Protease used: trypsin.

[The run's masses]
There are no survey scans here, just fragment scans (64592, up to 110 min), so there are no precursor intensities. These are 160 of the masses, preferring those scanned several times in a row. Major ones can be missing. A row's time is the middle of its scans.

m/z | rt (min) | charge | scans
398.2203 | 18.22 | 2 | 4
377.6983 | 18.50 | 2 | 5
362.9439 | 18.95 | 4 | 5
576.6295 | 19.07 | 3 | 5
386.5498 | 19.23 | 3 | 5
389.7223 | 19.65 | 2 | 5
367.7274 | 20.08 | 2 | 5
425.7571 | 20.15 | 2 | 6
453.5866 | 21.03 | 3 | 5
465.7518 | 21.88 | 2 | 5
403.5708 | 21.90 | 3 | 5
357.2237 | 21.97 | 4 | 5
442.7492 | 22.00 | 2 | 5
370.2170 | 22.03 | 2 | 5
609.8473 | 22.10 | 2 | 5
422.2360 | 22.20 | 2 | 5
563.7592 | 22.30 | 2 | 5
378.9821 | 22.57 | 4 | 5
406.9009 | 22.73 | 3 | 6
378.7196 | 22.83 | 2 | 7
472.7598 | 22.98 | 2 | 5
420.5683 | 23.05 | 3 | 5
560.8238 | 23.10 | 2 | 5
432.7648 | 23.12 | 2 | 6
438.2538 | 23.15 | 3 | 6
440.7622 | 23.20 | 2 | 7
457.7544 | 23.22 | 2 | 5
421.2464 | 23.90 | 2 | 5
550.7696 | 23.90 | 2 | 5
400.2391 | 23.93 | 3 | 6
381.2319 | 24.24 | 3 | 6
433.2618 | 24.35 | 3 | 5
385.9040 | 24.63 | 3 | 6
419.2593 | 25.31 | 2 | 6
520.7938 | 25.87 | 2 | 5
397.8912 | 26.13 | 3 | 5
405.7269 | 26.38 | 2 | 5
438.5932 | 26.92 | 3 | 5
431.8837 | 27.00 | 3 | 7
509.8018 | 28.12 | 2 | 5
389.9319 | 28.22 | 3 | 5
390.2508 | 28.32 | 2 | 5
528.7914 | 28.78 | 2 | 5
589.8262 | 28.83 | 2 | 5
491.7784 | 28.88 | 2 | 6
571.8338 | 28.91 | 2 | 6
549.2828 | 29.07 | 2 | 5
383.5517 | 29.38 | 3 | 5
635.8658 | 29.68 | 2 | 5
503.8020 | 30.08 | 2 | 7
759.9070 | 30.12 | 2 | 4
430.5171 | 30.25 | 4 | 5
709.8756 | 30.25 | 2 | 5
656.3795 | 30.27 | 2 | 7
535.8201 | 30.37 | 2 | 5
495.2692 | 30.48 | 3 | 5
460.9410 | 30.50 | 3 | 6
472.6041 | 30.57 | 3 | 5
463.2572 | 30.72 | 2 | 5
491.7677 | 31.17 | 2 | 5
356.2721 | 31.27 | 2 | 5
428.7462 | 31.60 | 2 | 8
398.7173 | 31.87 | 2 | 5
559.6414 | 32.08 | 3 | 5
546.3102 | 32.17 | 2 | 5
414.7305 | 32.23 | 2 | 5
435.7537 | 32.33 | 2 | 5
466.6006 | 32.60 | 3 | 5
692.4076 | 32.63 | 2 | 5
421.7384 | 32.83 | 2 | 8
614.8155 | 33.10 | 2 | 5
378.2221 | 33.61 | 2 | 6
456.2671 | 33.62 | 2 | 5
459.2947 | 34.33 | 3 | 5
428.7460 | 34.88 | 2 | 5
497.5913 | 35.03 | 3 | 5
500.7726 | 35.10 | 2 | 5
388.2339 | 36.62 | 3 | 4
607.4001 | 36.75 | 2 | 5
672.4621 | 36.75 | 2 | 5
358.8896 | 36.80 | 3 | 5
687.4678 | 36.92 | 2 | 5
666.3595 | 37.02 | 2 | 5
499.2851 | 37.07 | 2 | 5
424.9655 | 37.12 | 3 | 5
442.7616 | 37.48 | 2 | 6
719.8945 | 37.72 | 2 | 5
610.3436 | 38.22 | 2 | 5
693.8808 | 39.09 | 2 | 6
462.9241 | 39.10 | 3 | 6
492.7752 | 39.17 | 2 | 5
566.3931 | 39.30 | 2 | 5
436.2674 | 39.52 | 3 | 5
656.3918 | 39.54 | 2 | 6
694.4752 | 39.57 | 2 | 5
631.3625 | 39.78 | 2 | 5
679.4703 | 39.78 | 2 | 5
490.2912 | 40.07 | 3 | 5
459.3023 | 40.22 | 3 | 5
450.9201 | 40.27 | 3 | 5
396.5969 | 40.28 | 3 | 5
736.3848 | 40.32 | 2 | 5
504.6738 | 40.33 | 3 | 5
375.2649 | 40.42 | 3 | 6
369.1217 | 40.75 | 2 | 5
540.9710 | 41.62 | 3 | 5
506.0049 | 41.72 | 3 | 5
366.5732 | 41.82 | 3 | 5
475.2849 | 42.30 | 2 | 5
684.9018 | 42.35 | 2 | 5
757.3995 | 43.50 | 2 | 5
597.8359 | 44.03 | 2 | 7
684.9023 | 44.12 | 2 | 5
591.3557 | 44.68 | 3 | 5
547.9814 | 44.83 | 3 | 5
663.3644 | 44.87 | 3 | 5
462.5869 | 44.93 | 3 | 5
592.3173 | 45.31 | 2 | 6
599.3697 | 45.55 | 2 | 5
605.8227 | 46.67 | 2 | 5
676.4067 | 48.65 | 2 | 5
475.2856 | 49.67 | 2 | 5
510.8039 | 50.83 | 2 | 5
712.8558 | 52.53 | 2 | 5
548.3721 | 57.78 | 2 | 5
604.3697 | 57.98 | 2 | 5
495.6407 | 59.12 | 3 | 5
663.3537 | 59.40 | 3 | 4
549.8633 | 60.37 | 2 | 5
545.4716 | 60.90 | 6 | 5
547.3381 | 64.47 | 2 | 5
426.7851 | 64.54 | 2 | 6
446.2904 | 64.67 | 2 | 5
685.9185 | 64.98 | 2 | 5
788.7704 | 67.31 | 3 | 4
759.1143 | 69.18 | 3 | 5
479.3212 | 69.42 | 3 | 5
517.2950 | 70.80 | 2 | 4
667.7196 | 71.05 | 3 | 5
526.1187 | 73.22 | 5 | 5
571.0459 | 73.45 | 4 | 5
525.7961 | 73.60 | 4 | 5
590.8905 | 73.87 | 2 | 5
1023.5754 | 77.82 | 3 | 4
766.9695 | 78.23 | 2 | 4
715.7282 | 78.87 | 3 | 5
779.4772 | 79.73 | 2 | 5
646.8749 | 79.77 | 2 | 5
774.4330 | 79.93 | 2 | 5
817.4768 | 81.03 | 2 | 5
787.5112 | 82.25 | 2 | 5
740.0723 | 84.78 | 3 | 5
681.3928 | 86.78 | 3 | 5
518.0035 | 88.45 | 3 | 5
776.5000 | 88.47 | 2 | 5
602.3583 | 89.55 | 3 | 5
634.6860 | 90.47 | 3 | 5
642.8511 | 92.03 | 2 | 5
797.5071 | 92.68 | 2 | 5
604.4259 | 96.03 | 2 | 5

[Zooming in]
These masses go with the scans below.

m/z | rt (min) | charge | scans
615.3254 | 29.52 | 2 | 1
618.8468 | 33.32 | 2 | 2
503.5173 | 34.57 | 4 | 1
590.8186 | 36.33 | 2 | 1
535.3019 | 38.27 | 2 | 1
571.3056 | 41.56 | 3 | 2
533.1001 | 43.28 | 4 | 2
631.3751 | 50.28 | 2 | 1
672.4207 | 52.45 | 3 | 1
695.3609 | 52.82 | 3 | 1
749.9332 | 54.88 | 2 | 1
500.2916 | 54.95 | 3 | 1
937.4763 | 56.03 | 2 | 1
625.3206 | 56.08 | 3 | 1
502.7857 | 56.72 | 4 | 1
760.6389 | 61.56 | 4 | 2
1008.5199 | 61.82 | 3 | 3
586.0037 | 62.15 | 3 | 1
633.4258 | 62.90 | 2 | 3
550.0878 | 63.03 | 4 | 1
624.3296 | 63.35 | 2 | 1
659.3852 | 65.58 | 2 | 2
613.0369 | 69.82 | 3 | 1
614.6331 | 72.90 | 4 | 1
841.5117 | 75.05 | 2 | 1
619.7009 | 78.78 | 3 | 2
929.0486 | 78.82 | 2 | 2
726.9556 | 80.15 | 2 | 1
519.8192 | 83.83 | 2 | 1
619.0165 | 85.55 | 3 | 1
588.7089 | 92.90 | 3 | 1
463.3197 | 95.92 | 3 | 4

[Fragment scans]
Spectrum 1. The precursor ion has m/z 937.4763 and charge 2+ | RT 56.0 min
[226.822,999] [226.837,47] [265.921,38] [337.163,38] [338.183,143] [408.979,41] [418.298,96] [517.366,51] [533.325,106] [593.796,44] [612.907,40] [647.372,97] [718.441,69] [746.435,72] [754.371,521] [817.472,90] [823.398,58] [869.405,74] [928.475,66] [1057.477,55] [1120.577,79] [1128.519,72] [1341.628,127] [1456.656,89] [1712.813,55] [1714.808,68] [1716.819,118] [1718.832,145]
Interpreted peaks: 338.183 [y2] | 754.371 [y6] | 869.405 [y7] | 1057.477 [y9] | 1128.519 [y10] | 1341.628 [y12] | 1456.656 [y13] | 418.298 [b1] | 533.325 [b2] | 647.372 [b3] | 746.435 [b4] | 817.472 [b5] | 1120.577 [b8] | 718.441 [a4] | 928.475 [p-H2O^2]
Leading candidate: [TMTpro]-LDNVATSN[Deamidated]SSIEYR
Estimated confidence: high, 99%

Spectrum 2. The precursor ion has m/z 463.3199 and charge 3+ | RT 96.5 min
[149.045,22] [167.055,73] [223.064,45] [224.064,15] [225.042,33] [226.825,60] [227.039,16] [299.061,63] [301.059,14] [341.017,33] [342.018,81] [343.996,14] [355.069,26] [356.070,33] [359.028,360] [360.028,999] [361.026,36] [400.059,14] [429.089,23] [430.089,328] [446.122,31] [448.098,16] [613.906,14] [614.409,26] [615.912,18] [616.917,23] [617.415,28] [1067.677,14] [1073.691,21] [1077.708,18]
Interpreted peaks: none
Leading candidate: unassigned

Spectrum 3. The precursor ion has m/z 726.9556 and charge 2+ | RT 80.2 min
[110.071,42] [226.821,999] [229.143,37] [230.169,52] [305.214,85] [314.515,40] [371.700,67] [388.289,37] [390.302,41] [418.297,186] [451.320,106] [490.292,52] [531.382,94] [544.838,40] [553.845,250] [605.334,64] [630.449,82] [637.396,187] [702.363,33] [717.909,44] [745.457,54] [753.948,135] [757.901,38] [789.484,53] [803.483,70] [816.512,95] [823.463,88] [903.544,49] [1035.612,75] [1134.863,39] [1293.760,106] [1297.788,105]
Interpreted peaks: 451.320 [y1] | 637.396 [y2] | 823.463 [y4] | 1035.612 [y6] | 418.297 [b1] | 531.382 [b2] | 630.449 [b3] | 816.512 [b5] | 390.302 [a1] | 305.214 [intact tag]
Leading candidate: [TMTpro]-IIVADWK[TMTpro]
Estimated confidence: medium, 80%

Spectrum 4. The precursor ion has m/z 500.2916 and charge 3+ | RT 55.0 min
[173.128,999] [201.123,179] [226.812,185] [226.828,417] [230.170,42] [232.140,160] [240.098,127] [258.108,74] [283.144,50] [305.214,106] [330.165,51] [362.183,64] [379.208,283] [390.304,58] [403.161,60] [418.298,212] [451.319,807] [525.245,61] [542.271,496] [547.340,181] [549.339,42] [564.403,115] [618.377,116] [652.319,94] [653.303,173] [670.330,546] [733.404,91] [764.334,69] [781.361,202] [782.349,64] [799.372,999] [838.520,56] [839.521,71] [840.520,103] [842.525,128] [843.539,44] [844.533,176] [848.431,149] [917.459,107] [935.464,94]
Interpreted peaks: 451.319 [y1] | 564.403 [y2] | 418.298 [b1] | 547.340 [b2] | 618.377 [b3] | 733.404 [b4] | 848.431 [b5] | 935.464 [b6] | 917.459 [b6-H2O] | 390.304 [a1] | 305.214 [intact tag]
Leading candidate: [TMTpro]-IEADDSIK[TMTpro]
Estimated confidence: high, 99%

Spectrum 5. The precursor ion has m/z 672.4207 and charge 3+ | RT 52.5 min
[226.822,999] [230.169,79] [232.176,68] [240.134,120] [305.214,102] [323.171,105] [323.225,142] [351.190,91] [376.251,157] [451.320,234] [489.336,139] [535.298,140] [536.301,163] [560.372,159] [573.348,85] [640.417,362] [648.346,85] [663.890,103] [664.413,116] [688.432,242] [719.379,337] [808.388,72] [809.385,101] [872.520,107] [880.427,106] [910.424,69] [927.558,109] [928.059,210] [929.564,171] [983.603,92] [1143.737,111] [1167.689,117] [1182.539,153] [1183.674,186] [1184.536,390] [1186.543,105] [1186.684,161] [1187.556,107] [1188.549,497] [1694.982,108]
Interpreted peaks: 451.320 [y1] | 1143.737 [y4] | 664.413 [y6^2] | 376.251 [b1] | 489.336 [b2] | 560.372 [b3] | 688.432 [b4] | 872.520 [b6] | 305.214 [intact tag]
Leading candidate: [TMTpro]-ALAQPSPYK[TMTpro]K[TMTpro]
Estimated confidence: high, 99%

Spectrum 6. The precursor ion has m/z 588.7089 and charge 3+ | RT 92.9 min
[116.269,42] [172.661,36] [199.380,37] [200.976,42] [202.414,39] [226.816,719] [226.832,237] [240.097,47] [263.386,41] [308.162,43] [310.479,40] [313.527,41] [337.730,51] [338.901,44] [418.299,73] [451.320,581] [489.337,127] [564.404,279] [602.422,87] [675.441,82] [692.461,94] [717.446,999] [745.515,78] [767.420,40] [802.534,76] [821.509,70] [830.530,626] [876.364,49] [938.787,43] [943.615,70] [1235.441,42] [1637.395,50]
Interpreted peaks: 451.320 [y1] | 564.404 [y2] | 692.461 [y3] | 821.509 [y4] | 418.299 [b1] | 489.337 [b2] | 602.422 [b3] | 717.446 [b4] | 830.530 [b5] | 943.615 [b6] | 675.441 [y3-NH3] | 802.534 [a5]
Leading candidate: [TMTpro]-LALDLLEQIK[TMTpro]
Estimated confidence: high, 99%

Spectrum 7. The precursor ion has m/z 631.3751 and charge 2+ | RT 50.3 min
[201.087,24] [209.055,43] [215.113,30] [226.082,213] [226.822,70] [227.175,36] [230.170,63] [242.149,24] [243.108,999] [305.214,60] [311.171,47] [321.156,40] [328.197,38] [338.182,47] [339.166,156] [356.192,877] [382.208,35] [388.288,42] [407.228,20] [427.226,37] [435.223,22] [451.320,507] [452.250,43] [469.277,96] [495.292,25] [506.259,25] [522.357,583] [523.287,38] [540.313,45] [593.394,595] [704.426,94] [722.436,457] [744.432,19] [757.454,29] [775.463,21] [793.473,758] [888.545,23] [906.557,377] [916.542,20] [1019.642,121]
Interpreted peaks: 451.320 [y1] | 522.357 [y2] | 593.394 [y3] | 722.436 [y4] | 793.473 [y5] | 906.557 [y6] | 1019.642 [y7] | 243.108 [b2] | 356.192 [b3] | 469.277 [b4] | 540.313 [b5] | 704.426 [y4-H2O] | 775.463 [y5-H2O] | 888.545 [y6-H2O] | 226.082 [b2-NH3] | 338.182 [b3-H2O] | 339.166 [b3-NH3] | 452.250 [b4-NH3] | 523.287 [b5-NH3] | 215.113 [a2] | 328.197 [a3] | 201.087 [int(AE)] | 227.175 [int(LL)] | 242.149 [int(QL)] | 305.214 [intact tag]
Leading candidate: NQLLAEAAK[TMTpro]
Estimated confidence: high, 99%

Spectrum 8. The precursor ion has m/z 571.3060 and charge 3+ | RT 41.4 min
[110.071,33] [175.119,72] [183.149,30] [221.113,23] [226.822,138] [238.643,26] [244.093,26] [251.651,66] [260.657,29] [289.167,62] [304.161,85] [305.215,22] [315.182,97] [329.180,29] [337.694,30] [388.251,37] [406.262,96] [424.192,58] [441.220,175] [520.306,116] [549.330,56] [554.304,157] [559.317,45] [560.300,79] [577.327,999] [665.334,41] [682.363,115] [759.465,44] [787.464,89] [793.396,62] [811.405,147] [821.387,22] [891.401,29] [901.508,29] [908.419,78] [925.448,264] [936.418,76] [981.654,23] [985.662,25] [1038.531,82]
Interpreted peaks: 175.119 [y1] | 304.161 [y2] | 441.220 [y3] | 221.113 [y3^2] | 554.304 [y4] | 682.363 [y5] | 811.405 [y6] | 925.448 [y7] | 1038.531 [y8] | 406.262 [b1] | 520.306 [b2] | 577.327 [b3] | 787.464 [b5] | 901.508 [b6] | 424.192 [y3-NH3] | 665.334 [y5-NH3] | 793.396 [y6-H2O] | 908.419 [y7-NH3] | 559.317 [b3-H2O] | 560.300 [b3-NH3] | 549.330 [a3] | 759.465 [a5] | 244.093 [int(NE)] | 110.071 [imm H] | 305.215 [intact tag]
Leading candidate: [TMTpro]-TNGPLNEQLHER
Estimated confidence: high, 99%

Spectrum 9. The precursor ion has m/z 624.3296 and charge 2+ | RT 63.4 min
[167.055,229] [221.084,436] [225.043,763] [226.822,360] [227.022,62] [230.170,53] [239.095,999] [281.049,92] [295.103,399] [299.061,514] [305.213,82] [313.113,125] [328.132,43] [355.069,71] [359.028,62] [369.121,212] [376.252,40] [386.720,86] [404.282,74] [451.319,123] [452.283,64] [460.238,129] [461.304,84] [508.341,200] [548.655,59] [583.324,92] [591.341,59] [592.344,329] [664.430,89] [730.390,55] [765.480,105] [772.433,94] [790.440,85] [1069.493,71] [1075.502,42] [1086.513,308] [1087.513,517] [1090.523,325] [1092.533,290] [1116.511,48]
Interpreted peaks: 452.283 [b1] | 583.324 [b2] | 730.390 [b3] | 305.213 [intact tag]
Leading candidate: [TMTpro]-FMFNQTR
Estimated confidence: medium, 75%
Probably mixed in: [TMTpro]-VGMPTM[Oxidation]AVTGVGK[TMTpro]/3 at m/z 624.69, with 451.319 [y1] | 461.304 [b2] | 508.341 [y2] | 592.344 [b3] | 664.430 [y4] | 765.480 [y5] | 790.440 [b5]

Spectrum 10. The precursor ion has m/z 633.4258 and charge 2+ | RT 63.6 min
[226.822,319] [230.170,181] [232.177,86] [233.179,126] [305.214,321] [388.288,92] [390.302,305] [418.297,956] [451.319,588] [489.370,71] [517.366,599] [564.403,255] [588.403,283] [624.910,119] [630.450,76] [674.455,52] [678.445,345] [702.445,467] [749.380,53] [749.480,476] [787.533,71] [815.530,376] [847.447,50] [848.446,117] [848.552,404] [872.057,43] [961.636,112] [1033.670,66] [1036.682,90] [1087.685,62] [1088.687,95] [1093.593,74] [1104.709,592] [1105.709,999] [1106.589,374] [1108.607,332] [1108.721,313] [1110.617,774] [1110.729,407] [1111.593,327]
Interpreted peaks: 451.319 [y1] | 564.403 [y2] | 678.445 [y4] | 749.480 [y5] | 848.552 [y6] | 418.297 [b1] | 517.366 [b2] | 588.403 [b3] | 702.445 [b5] | 815.530 [b6] | 390.302 [a1] | 489.370 [a2] | 674.455 [a5] | 787.533 [a6] | 624.910 [p-NH3^2] | 305.214 [intact tag]
Leading candidate: [TMTpro]-IVAGGLK[TMTpro]
Estimated confidence: medium, 75%

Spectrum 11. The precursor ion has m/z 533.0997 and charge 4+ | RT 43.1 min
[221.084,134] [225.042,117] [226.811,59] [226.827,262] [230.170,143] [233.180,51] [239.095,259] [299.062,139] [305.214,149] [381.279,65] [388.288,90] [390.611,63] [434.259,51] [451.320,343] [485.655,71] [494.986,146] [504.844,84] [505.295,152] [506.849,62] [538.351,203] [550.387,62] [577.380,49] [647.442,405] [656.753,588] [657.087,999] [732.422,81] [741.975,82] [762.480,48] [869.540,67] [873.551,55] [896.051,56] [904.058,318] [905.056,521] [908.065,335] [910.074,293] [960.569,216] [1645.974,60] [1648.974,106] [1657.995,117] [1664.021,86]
Interpreted peaks: 451.320 [y1] | 550.387 [y2] | 647.442 [y3] | 960.569 [y6] | 390.611 [b2^3] | 741.975 [b5^2] | 494.986 [b5^3] | 305.214 [intact tag]
Leading candidate: [TMTpro]-K[TMTpro]K[TMTpro]PSEPVK[TMTpro]
Estimated confidence: high, 98%

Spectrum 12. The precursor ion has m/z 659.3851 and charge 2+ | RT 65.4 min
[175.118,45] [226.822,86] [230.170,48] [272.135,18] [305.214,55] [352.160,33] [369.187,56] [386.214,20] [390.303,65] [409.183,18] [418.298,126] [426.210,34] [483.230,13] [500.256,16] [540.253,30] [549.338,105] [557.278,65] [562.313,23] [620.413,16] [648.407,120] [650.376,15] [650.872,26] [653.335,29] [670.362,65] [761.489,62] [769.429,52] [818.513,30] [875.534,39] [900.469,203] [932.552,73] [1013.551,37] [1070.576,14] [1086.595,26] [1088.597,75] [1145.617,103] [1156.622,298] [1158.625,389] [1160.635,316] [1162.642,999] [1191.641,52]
Interpreted peaks: 175.118 [y1] | 386.214 [y3] | 500.256 [y5] | 557.278 [y6] | 670.362 [y7] | 769.429 [y8] | 900.469 [y9] | 418.298 [b1] | 549.338 [b2] | 648.407 [b3] | 761.489 [b4] | 818.513 [b5] | 875.534 [b6] | 932.552 [b7] | 272.135 [y2-NH3] | 369.187 [y3-NH3] | 426.210 [y4-NH3] | 483.230 [y5-NH3] | 540.253 [y6-NH3] | 653.335 [y7-NH3] | 390.303 [a1] | 620.413 [a3] | 650.376 [p-H2O^2] | 650.872 [p-NH3^2] | 305.214 [intact tag]
Leading candidate: [TMTpro]-IMVLGGGPNR
Estimated confidence: high, 99%

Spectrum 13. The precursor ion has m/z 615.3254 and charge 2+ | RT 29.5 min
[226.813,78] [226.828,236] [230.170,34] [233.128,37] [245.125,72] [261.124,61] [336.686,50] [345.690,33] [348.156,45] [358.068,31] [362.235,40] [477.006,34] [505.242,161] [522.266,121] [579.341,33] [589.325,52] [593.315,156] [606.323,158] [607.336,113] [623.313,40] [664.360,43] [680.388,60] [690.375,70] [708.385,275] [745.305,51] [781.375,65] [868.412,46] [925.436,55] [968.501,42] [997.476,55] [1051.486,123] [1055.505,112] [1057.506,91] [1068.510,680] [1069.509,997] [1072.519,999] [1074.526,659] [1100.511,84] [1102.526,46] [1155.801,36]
Interpreted peaks: 522.266 [y4] | 623.313 [y5] | 868.412 [y8] | 362.235 [b1] | 607.336 [b4] | 708.385 [b5] | 968.501 [b7] | 245.125 [y2-NH3] | 505.242 [y4-NH3] | 589.325 [b4-H2O] | 690.375 [b5-H2O] | 579.341 [a4] | 680.388 [a5] | 606.323 [p-H2O^2] | 348.156 [int(PYS)]
Leading candidate: [TMTpro]-GSGTTPYSR
Estimated confidence: high, 99%

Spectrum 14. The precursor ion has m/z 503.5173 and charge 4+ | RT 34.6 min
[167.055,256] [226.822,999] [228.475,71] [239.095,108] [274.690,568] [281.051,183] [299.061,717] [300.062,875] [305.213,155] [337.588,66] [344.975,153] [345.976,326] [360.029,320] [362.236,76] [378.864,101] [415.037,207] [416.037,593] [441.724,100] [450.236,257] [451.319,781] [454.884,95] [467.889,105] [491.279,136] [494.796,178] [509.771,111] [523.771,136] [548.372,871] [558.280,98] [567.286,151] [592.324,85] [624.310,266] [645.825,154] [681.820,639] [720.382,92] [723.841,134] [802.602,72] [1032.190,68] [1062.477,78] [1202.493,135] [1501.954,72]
Interpreted peaks: 451.319 [y1] | 548.372 [y2] | 274.690 [y2^2] | 362.236 [b1] | 491.279 [b2] | 450.236 [b5^2] | 523.771 [b6^2] | 567.286 [b7^2] | 624.310 [b8^2] | 681.820 [b9^2] | 454.884 [b9^3] | 441.724 [b5-NH3^2] | 558.280 [b7-H2O^2] | 305.213 [intact tag]
Leading candidate: [TMTpro]-GEHRDFSNDTPK[TMTpro]
Estimated confidence: high, 99%

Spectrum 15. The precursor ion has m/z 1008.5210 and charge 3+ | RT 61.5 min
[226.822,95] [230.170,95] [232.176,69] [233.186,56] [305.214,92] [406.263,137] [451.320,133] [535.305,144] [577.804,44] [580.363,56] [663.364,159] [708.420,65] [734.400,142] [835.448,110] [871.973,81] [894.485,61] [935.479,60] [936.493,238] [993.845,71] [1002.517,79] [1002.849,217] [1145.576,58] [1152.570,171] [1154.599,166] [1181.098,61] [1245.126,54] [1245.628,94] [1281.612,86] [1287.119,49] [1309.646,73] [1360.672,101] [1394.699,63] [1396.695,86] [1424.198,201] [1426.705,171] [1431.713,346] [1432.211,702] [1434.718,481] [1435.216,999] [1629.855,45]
Interpreted peaks: 451.320 [y1] | 580.363 [y2] | 708.420 [y3] | 894.485 [y5] | 1154.599 [y7] | 577.804 [y7^2] | 1629.855 [y11] | 871.973 [y12^2] | 1145.576 [y17^2] | 1181.098 [y18^2] | 1245.126 [y19^2] | 1309.646 [y20^2] | 406.263 [b1] | 535.305 [b2] | 663.364 [b3] | 734.400 [b4] | 835.448 [b5] | 936.493 [b6] | 1152.570 [b8] | 1281.612 [b9] | 1394.699 [b10] | 935.479 [b14^2] | 1287.119 [b20^2] | 1002.517 [p-H2O^3] | 1002.849 [p-NH3^3] | 305.214 [intact tag] | 1245.628 [y19^2 M+1]
Leading candidate: [TMTpro]-TEQATTTDELAFTRPYGEQEK[TMTpro]
Estimated confidence: high, 99%

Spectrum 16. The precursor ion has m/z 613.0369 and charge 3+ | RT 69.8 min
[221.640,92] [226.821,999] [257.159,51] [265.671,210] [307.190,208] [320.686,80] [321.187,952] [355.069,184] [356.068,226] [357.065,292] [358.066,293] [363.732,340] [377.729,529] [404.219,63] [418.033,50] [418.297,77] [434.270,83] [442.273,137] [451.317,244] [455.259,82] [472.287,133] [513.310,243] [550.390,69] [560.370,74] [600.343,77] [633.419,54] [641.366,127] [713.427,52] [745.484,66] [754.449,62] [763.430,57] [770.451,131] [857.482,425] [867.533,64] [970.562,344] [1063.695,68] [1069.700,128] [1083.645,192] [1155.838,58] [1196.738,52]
Interpreted peaks: 472.287 [y4] | 600.343 [y5] | 713.427 [y6] | 770.451 [y7] | 857.482 [y8] | 970.562 [y9] | 1083.645 [y10] | 1196.738 [y11] | 442.273 [b1] | 221.640 [b1^2] | 513.310 [b2] | 257.159 [b2^2] | 641.366 [b3] | 321.187 [b3^2] | 754.449 [b4] | 377.729 [b4^2] | 867.533 [b5] | 434.270 [b5^2] | 455.259 [y4-NH3]
Leading candidate: [TMTpro]-HAQILISGLQPLSR
Estimated confidence: high, 99%

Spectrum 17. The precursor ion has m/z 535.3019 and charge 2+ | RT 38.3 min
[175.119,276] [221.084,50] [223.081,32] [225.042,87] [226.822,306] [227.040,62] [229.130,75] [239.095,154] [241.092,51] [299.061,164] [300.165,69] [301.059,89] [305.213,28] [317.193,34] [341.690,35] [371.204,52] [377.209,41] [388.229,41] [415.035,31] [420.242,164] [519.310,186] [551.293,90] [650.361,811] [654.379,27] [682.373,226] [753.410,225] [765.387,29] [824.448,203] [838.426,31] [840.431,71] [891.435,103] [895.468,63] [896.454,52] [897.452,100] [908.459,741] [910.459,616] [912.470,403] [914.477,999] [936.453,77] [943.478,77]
Interpreted peaks: 175.119 [y1] | 317.193 [y3] | 388.229 [y4] | 551.293 [y5] | 650.361 [y6] | 420.242 [b1] | 519.310 [b2] | 682.373 [b3] | 753.410 [b4] | 824.448 [b5] | 229.130 [y2-NH3] | 300.165 [y3-NH3] | 371.204 [y4-NH3] | 654.379 [a3] | 305.213 [intact tag]
Leading candidate: [TMTpro]-DVYAAAR
Estimated confidence: high, 99%

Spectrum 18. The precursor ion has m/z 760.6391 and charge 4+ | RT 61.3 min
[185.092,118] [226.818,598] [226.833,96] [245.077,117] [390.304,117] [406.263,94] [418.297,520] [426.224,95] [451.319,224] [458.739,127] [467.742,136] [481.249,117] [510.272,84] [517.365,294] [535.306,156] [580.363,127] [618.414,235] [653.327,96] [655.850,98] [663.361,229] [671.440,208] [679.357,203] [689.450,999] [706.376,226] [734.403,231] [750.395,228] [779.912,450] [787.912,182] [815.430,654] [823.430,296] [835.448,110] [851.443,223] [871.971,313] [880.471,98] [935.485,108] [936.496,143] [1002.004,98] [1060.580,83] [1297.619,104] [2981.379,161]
Interpreted peaks: none
Leading candidate: unknown

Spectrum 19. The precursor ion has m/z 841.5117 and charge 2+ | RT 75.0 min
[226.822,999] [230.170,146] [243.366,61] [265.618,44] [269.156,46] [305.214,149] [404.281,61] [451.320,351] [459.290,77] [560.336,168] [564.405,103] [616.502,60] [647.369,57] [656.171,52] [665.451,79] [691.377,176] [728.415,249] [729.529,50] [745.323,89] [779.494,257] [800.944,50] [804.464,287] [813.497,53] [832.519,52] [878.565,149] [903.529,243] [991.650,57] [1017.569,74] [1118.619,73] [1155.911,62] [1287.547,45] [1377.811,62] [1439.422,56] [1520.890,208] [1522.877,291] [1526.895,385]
Interpreted peaks: 451.320 [y1] | 564.405 [y2] | 665.451 [y3] | 779.494 [y4] | 878.565 [y5] | 991.650 [y6] | 459.290 [b2] | 560.336 [b3] | 691.377 [b4] | 804.464 [b5] | 903.529 [b6] | 1017.569 [b7] | 1118.619 [b8] | 305.214 [intact tag]
Leading candidate: [TMTpro]-PGTMLVNTIK[TMTpro]
Estimated confidence: high, 99%

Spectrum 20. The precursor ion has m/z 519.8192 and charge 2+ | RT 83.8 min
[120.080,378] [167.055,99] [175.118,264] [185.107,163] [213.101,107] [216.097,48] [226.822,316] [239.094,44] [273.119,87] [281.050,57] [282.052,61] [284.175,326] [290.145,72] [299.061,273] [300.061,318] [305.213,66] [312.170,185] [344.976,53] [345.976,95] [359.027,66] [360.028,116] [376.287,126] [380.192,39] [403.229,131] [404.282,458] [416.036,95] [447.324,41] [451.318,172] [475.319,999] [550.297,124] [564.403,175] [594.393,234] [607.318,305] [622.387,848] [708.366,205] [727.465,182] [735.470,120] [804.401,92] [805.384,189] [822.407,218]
Interpreted peaks: none
Leading candidate: unidentified
Seems to contain ions of: [TMTpro]-VAFINTGFLDR/3 at m/z 519.63, with 175.118 [y1] | 290.145 [y2] | 403.229 [y3] | 475.319 [b2] | 550.297 [y4] | 607.318 [y5] | 622.387 [b3] | 708.366 [y6] | 735.470 [b4] | 822.407 [y7]

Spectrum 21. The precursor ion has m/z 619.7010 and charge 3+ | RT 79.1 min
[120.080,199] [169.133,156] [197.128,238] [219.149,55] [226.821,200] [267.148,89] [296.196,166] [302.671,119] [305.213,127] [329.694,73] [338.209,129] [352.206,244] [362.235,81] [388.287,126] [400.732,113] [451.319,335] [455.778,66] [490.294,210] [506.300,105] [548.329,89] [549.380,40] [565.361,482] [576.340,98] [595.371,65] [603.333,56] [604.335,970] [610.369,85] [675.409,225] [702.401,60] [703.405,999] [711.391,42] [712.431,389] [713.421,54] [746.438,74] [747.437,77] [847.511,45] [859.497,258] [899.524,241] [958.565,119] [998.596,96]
Interpreted peaks: 451.319 [y1] | 565.361 [y2] | 712.431 [y3] | 859.497 [y4] | 958.565 [y5] | 362.235 [b1] | 490.294 [b2] | 604.335 [b3] | 703.405 [b4] | 899.524 [b6] | 998.596 [b7] | 576.340 [a3] | 675.409 [a4] | 169.133 [int(VP-CO)] | 197.128 [int(VP)] | 296.196 [int(VPV)] | 120.080 [imm F] | 305.213 [intact tag]
Leading candidate: [TMTpro]-GQNVPVVFFNK[TMTpro]
Estimated confidence: high, 99%

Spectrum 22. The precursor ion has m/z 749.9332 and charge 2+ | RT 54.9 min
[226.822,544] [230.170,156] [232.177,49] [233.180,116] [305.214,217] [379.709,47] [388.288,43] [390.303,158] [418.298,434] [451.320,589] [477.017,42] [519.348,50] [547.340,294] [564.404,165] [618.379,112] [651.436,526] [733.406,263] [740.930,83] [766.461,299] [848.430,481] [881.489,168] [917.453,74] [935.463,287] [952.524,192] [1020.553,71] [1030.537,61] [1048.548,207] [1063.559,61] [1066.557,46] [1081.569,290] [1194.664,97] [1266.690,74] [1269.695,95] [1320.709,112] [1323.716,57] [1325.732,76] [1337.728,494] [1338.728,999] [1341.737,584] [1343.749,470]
The same neutral mass as scan 4, at another charge and at about the same time. Recurring here: scan 4's b1, b2, b3, b4, b5, b6, y1 and y2.
Interpreted peaks: 451.320 [y1] | 564.404 [y2] | 651.436 [y3] | 766.461 [y4] | 881.489 [y5] | 952.524 [y6] | 1081.569 [y7] | 418.298 [b1] | 547.340 [b2] | 618.379 [b3] | 733.406 [b4] | 848.430 [b5] | 935.463 [b6] | 1048.548 [b7] | 1063.559 [y7-H2O] | 917.453 [b6-H2O] | 1030.537 [b7-H2O] | 390.303 [a1] | 519.348 [a2] | 1020.553 [a7] | 740.930 [p-H2O^2] | 305.214 [intact tag]
Leading candidate: [TMTpro]-IEADDSIK[TMTpro]
Estimated confidence: high, 99%

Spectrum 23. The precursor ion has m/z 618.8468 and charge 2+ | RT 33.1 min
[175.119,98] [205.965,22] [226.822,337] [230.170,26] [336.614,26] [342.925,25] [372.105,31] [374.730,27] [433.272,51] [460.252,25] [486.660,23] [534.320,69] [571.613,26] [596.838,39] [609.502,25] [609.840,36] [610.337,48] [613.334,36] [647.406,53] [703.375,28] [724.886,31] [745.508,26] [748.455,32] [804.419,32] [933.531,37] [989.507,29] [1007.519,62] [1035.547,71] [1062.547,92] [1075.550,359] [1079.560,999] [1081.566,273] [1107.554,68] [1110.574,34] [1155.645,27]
Interpreted peaks: 175.119 [y1] | 703.375 [y6] | 804.419 [y7] | 433.272 [b1] | 534.320 [b2] | 647.406 [b3] | 748.455 [b4] | 933.531 [b6] | 609.840 [p-H2O^2] | 610.337 [p-NH3^2]
Leading candidate: [TMTpro]-QTLTNAER
Estimated confidence: high, 99%

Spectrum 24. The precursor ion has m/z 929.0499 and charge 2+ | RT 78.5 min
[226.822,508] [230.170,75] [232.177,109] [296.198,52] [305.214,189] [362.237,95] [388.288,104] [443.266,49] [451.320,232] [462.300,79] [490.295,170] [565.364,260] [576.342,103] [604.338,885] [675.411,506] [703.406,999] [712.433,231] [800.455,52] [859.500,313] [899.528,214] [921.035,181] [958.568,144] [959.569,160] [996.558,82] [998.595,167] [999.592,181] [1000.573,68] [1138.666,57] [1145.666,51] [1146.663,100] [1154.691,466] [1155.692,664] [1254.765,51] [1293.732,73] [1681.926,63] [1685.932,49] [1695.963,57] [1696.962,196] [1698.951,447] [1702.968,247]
The same neutral mass as scan 21, in a different charge state. The peaks in common include scan 21's b4, b6, b7, y1, y2, y3, y4 and y5.
Interpreted peaks: 451.320 [y1] | 565.364 [y2] | 712.433 [y3] | 859.500 [y4] | 958.568 [y5] | 1154.691 [y7] | 362.237 [b1] | 490.295 [b2] | 604.338 [b3] | 703.406 [b4] | 800.455 [b5] | 899.528 [b6] | 998.595 [b7] | 1145.666 [b8] | 462.300 [a2] | 576.342 [a3] | 675.411 [a4] | 296.198 [int(VPV)] | 443.266 [int(PVVF)] | 305.214 [intact tag] | 959.569 [y5 M+1] | 999.592 [b7 M+1] | 1155.692 [y7 M+1]
Leading candidate: [TMTpro]-GQNVPVVFFNK[TMTpro]
Estimated confidence: high, 99%

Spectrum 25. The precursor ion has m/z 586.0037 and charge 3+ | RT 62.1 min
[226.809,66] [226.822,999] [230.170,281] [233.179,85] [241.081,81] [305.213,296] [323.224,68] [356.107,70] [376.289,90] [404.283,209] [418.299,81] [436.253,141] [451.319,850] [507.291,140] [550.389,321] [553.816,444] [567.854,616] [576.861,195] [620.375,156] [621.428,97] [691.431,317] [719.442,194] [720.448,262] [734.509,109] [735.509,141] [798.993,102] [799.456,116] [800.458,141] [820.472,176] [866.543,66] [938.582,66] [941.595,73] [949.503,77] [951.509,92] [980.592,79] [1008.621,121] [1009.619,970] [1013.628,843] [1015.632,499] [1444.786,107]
Interpreted peaks: 451.319 [y1] | 550.389 [y2] | 621.428 [y3] | 404.283 [b1] | 691.431 [b4] | 820.472 [b5] | 376.289 [a1] | 305.213 [intact tag]
Leading candidate: [TMTpro]-VSSLEEDAAVK[TMTpro]
Estimated confidence: high, 99%

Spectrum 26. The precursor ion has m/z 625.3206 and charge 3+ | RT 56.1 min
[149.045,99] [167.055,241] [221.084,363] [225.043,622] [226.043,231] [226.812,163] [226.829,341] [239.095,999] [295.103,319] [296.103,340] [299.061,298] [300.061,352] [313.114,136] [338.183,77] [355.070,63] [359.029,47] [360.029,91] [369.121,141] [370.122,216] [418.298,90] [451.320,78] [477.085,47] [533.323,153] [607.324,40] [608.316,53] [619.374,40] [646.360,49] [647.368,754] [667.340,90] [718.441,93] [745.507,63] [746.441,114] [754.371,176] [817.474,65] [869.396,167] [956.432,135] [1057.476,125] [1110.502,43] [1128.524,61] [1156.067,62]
The same neutral mass as scan 1, in a different charge state and at about the same time. Recurring here: scan 1's b3, b4, b5, y2, y6, y7, y9 and y10.
Interpreted peaks: 338.183 [y2] | 667.340 [y5] | 754.371 [y6] | 869.396 [y7] | 956.432 [y8] | 1057.476 [y9] | 1128.524 [y10] | 418.298 [b1] | 533.323 [b2] | 647.368 [b3] | 746.441 [b4] | 817.474 [b5] | 1110.502 [y10-H2O] | 619.374 [a3] | 718.441 [a4]
Leading candidate: [TMTpro]-LDNVATSN[Deamidated]SSIEYR
Estimated confidence: high, 99%

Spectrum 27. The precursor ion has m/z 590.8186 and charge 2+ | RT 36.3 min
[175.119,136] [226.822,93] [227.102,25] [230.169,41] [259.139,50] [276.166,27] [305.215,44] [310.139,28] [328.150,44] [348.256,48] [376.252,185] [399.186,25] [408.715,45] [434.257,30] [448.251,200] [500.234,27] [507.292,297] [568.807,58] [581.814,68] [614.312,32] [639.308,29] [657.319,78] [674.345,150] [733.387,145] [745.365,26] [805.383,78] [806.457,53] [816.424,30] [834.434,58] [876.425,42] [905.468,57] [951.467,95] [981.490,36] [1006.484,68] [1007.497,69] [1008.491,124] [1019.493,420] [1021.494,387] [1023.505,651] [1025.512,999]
Interpreted peaks: 175.119 [y1] | 276.166 [y2] | 448.251 [y4] | 674.345 [y6] | 805.383 [y7] | 376.252 [b1] | 507.292 [b2] | 733.387 [b4] | 834.434 [b5] | 905.468 [b6] | 259.139 [y2-NH3] | 657.319 [y6-NH3] | 816.424 [b5-H2O] | 348.256 [a1] | 581.814 [p-H2O^2] | 310.139 [int(PET-H2O)] | 328.150 [int(PET)] | 399.186 [int(PETA)] | 500.234 [int(PETAT)] | 305.215 [intact tag]
Leading candidate: [TMTpro]-AMPETATR
Estimated confidence: high, 99%

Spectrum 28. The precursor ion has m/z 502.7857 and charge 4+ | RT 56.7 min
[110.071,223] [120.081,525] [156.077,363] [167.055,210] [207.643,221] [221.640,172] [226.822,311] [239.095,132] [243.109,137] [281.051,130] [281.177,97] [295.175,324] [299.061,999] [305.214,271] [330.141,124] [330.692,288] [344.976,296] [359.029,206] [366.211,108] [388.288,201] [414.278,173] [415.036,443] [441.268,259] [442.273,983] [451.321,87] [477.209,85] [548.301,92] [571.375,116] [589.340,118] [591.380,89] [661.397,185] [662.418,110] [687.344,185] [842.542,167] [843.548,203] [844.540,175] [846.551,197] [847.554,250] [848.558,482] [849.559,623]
Interpreted peaks: 156.077 [y1] | 243.109 [y2] | 330.141 [y3] | 477.209 [y4] | 687.344 [y6] | 442.273 [b1] | 221.640 [b1^2] | 589.340 [b2] | 295.175 [b2^2] | 330.692 [b3^2] | 366.211 [b4^2] | 661.397 [b7^2] | 441.268 [b7^3] | 414.278 [a1] | 591.380 [int(TGK[TMTpro])] | 662.418 [int(ATGK[TMTpro])] | 110.071 [imm H] | 120.081 [imm F] | 305.214 [intact tag]
Leading candidate: [TMTpro]-HFAATGK[TMTpro]PLFSSH
Estimated confidence: high, 99%

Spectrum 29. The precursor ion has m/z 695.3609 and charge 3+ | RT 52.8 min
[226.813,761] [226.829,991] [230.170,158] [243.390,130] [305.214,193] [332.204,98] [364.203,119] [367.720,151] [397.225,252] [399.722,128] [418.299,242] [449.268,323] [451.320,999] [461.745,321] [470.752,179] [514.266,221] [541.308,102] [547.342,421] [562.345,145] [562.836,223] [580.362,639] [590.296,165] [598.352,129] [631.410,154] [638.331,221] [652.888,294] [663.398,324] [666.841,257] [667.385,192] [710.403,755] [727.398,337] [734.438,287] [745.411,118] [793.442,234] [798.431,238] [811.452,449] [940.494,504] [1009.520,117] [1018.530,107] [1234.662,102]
Interpreted peaks: 451.320 [y1] | 580.362 [y2] | 727.398 [y3] | 364.203 [y3^2] | 798.431 [y4] | 399.722 [y4^2] | 418.299 [b1] | 547.342 [b2] | 710.403 [b3] | 811.452 [b4] | 940.494 [b5] | 562.345 [y2-H2O] | 663.398 [y3-CH4SO] | 332.204 [y3-CH4SO^2] | 734.438 [y4-CH4SO] | 367.720 [y4-CH4SO^2] | 793.442 [b4-H2O] | 1009.520 [b6-H2O] | 305.214 [intact tag]
Leading candidate: [TMTpro]-IEYTESTSAAM[Oxidation]EK[TMTpro]
Estimated confidence: high, 99%

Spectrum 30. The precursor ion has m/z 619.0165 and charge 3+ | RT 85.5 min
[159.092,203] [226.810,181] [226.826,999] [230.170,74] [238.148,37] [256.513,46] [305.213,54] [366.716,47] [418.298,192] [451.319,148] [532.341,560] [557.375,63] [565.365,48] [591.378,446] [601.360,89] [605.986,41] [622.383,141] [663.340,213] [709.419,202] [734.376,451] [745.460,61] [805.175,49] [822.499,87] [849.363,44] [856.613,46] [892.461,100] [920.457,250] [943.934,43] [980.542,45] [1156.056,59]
Interpreted peaks: 451.319 [y1] | 565.365 [y2] | 622.383 [y3] | 709.419 [y4] | 822.499 [y5] | 663.340 [b3] | 734.376 [b4] | 920.457 [b5] | 892.461 [a5] | 159.092 [imm W] | 305.213 [intact tag]
Leading candidate: [TMTpro]-GWDAWILSGNK[TMTpro]
Estimated confidence: high, 99%

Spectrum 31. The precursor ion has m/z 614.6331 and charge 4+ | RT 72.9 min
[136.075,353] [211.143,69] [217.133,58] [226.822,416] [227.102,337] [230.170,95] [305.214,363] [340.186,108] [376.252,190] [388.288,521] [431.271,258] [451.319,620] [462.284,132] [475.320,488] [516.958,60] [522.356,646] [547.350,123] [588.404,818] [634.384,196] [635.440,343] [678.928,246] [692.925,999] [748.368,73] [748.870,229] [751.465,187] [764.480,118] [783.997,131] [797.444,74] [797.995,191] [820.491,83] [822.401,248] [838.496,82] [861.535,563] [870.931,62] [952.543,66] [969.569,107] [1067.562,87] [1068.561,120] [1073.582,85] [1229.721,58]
Interpreted peaks: 451.319 [y1] | 522.356 [y2] | 635.440 [y3] | 764.480 [y4] | 861.535 [y5] | 431.271 [y5^2] | 376.252 [b1] | 475.320 [b2] | 588.404 [b3] | 751.465 [b4] | 838.496 [b5] | 952.543 [b6] | 692.925 [b7^2] | 797.995 [b9^2] | 820.491 [b5-H2O] | 211.143 [int(PL)] | 227.102 [int(PE)] | 340.186 [int(LPE)] | 547.350 [int(NK[TMTpro])] | 634.384 [int(SNK[TMTpro])] | 797.444 [int(YSNK[TMTpro])] | 136.075 [imm Y] | 305.214 [intact tag]
Leading candidate: [TMTpro]-AVIYSNK[TMTpro]PLPELAK[TMTpro]
Estimated confidence: high, 99%

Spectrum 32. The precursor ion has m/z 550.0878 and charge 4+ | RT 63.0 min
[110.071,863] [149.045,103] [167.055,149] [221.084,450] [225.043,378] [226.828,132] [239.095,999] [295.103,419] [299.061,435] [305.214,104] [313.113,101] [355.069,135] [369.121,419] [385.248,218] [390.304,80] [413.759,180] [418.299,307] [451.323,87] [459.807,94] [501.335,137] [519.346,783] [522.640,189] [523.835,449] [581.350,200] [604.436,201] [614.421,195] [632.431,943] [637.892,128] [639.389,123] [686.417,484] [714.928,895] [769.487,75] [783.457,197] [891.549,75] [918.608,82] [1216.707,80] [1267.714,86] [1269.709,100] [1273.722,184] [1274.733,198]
Interpreted peaks: 918.608 [y5] | 459.807 [y5^2] | 523.835 [y6^2] | 581.350 [y7^2] | 637.892 [y8^2] | 686.417 [y9^2] | 714.928 [y10^2] | 783.457 [y11^2] | 522.640 [y11^3] | 418.299 [b1] | 519.346 [b2] | 632.431 [b3] | 769.487 [b4] | 385.248 [b4^2] | 413.759 [b5^2] | 501.335 [b2-H2O] | 614.421 [b3-H2O] | 390.304 [a1] | 604.436 [a3] | 110.071 [imm H] | 305.214 [intact tag]
Leading candidate: [TMTpro]-ITLHGPLDQPTLK[TMTpro]R
Estimated confidence: high, 99%

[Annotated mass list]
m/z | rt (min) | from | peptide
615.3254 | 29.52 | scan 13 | [TMTpro]-GSGTTPYSR
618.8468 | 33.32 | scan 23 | [TMTpro]-QTLTNAER
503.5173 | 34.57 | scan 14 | [TMTpro]-GEHRDFSNDTPK[TMTpro]
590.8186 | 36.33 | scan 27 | [TMTpro]-AMPETATR
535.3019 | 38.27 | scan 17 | [TMTpro]-DVYAAAR
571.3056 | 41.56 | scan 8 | [TMTpro]-TNGPLNEQLHER
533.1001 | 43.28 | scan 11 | [TMTpro]-K[TMTpro]K[TMTpro]PSEPVK[TMTpro]
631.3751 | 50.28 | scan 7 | NQLLAEAAK[TMTpro]
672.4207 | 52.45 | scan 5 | [TMTpro]-ALAQPSPYK[TMTpro]K[TMTpro]
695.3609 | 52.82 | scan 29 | [TMTpro]-IEYTESTSAAM[Oxidation]EK[TMTpro]
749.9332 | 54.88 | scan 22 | [TMTpro]-IEADDSIK[TMTpro]
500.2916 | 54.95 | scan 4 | [TMTpro]-IEADDSIK[TMTpro]
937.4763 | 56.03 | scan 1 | [TMTpro]-LDNVATSN[Deamidated]SSIEYR
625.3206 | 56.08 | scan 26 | [TMTpro]-LDNVATSN[Deamidated]SSIEYR
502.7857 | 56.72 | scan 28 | [TMTpro]-HFAATGK[TMTpro]PLFSSH
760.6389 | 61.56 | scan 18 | no label
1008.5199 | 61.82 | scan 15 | [TMTpro]-TEQATTTDELAFTRPYGEQEK[TMTpro]
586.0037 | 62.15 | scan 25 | [TMTpro]-VSSLEEDAAVK[TMTpro]
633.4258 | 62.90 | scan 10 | [TMTpro]-IVAGGLK[TMTpro] (uncertain)
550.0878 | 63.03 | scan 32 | [TMTpro]-ITLHGPLDQPTLK[TMTpro]R
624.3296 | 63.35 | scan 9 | [TMTpro]-FMFNQTR (uncertain)
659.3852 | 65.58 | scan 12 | [TMTpro]-IMVLGGGPNR
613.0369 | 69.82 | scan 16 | [TMTpro]-HAQILISGLQPLSR
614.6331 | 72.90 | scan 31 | [TMTpro]-AVIYSNK[TMTpro]PLPELAK[TMTpro]
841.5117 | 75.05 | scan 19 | [TMTpro]-PGTMLVNTIK[TMTpro]
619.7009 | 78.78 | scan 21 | [TMTpro]-GQNVPVVFFNK[TMTpro]
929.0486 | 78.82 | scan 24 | [TMTpro]-GQNVPVVFFNK[TMTpro]
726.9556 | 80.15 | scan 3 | [TMTpro]-IIVADWK[TMTpro] (uncertain)
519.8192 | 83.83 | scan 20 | no label
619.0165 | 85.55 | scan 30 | [TMTpro]-GWDAWILSGNK[TMTpro]
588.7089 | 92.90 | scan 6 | [TMTpro]-LALDLLEQIK[TMTpro]
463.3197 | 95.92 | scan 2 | no label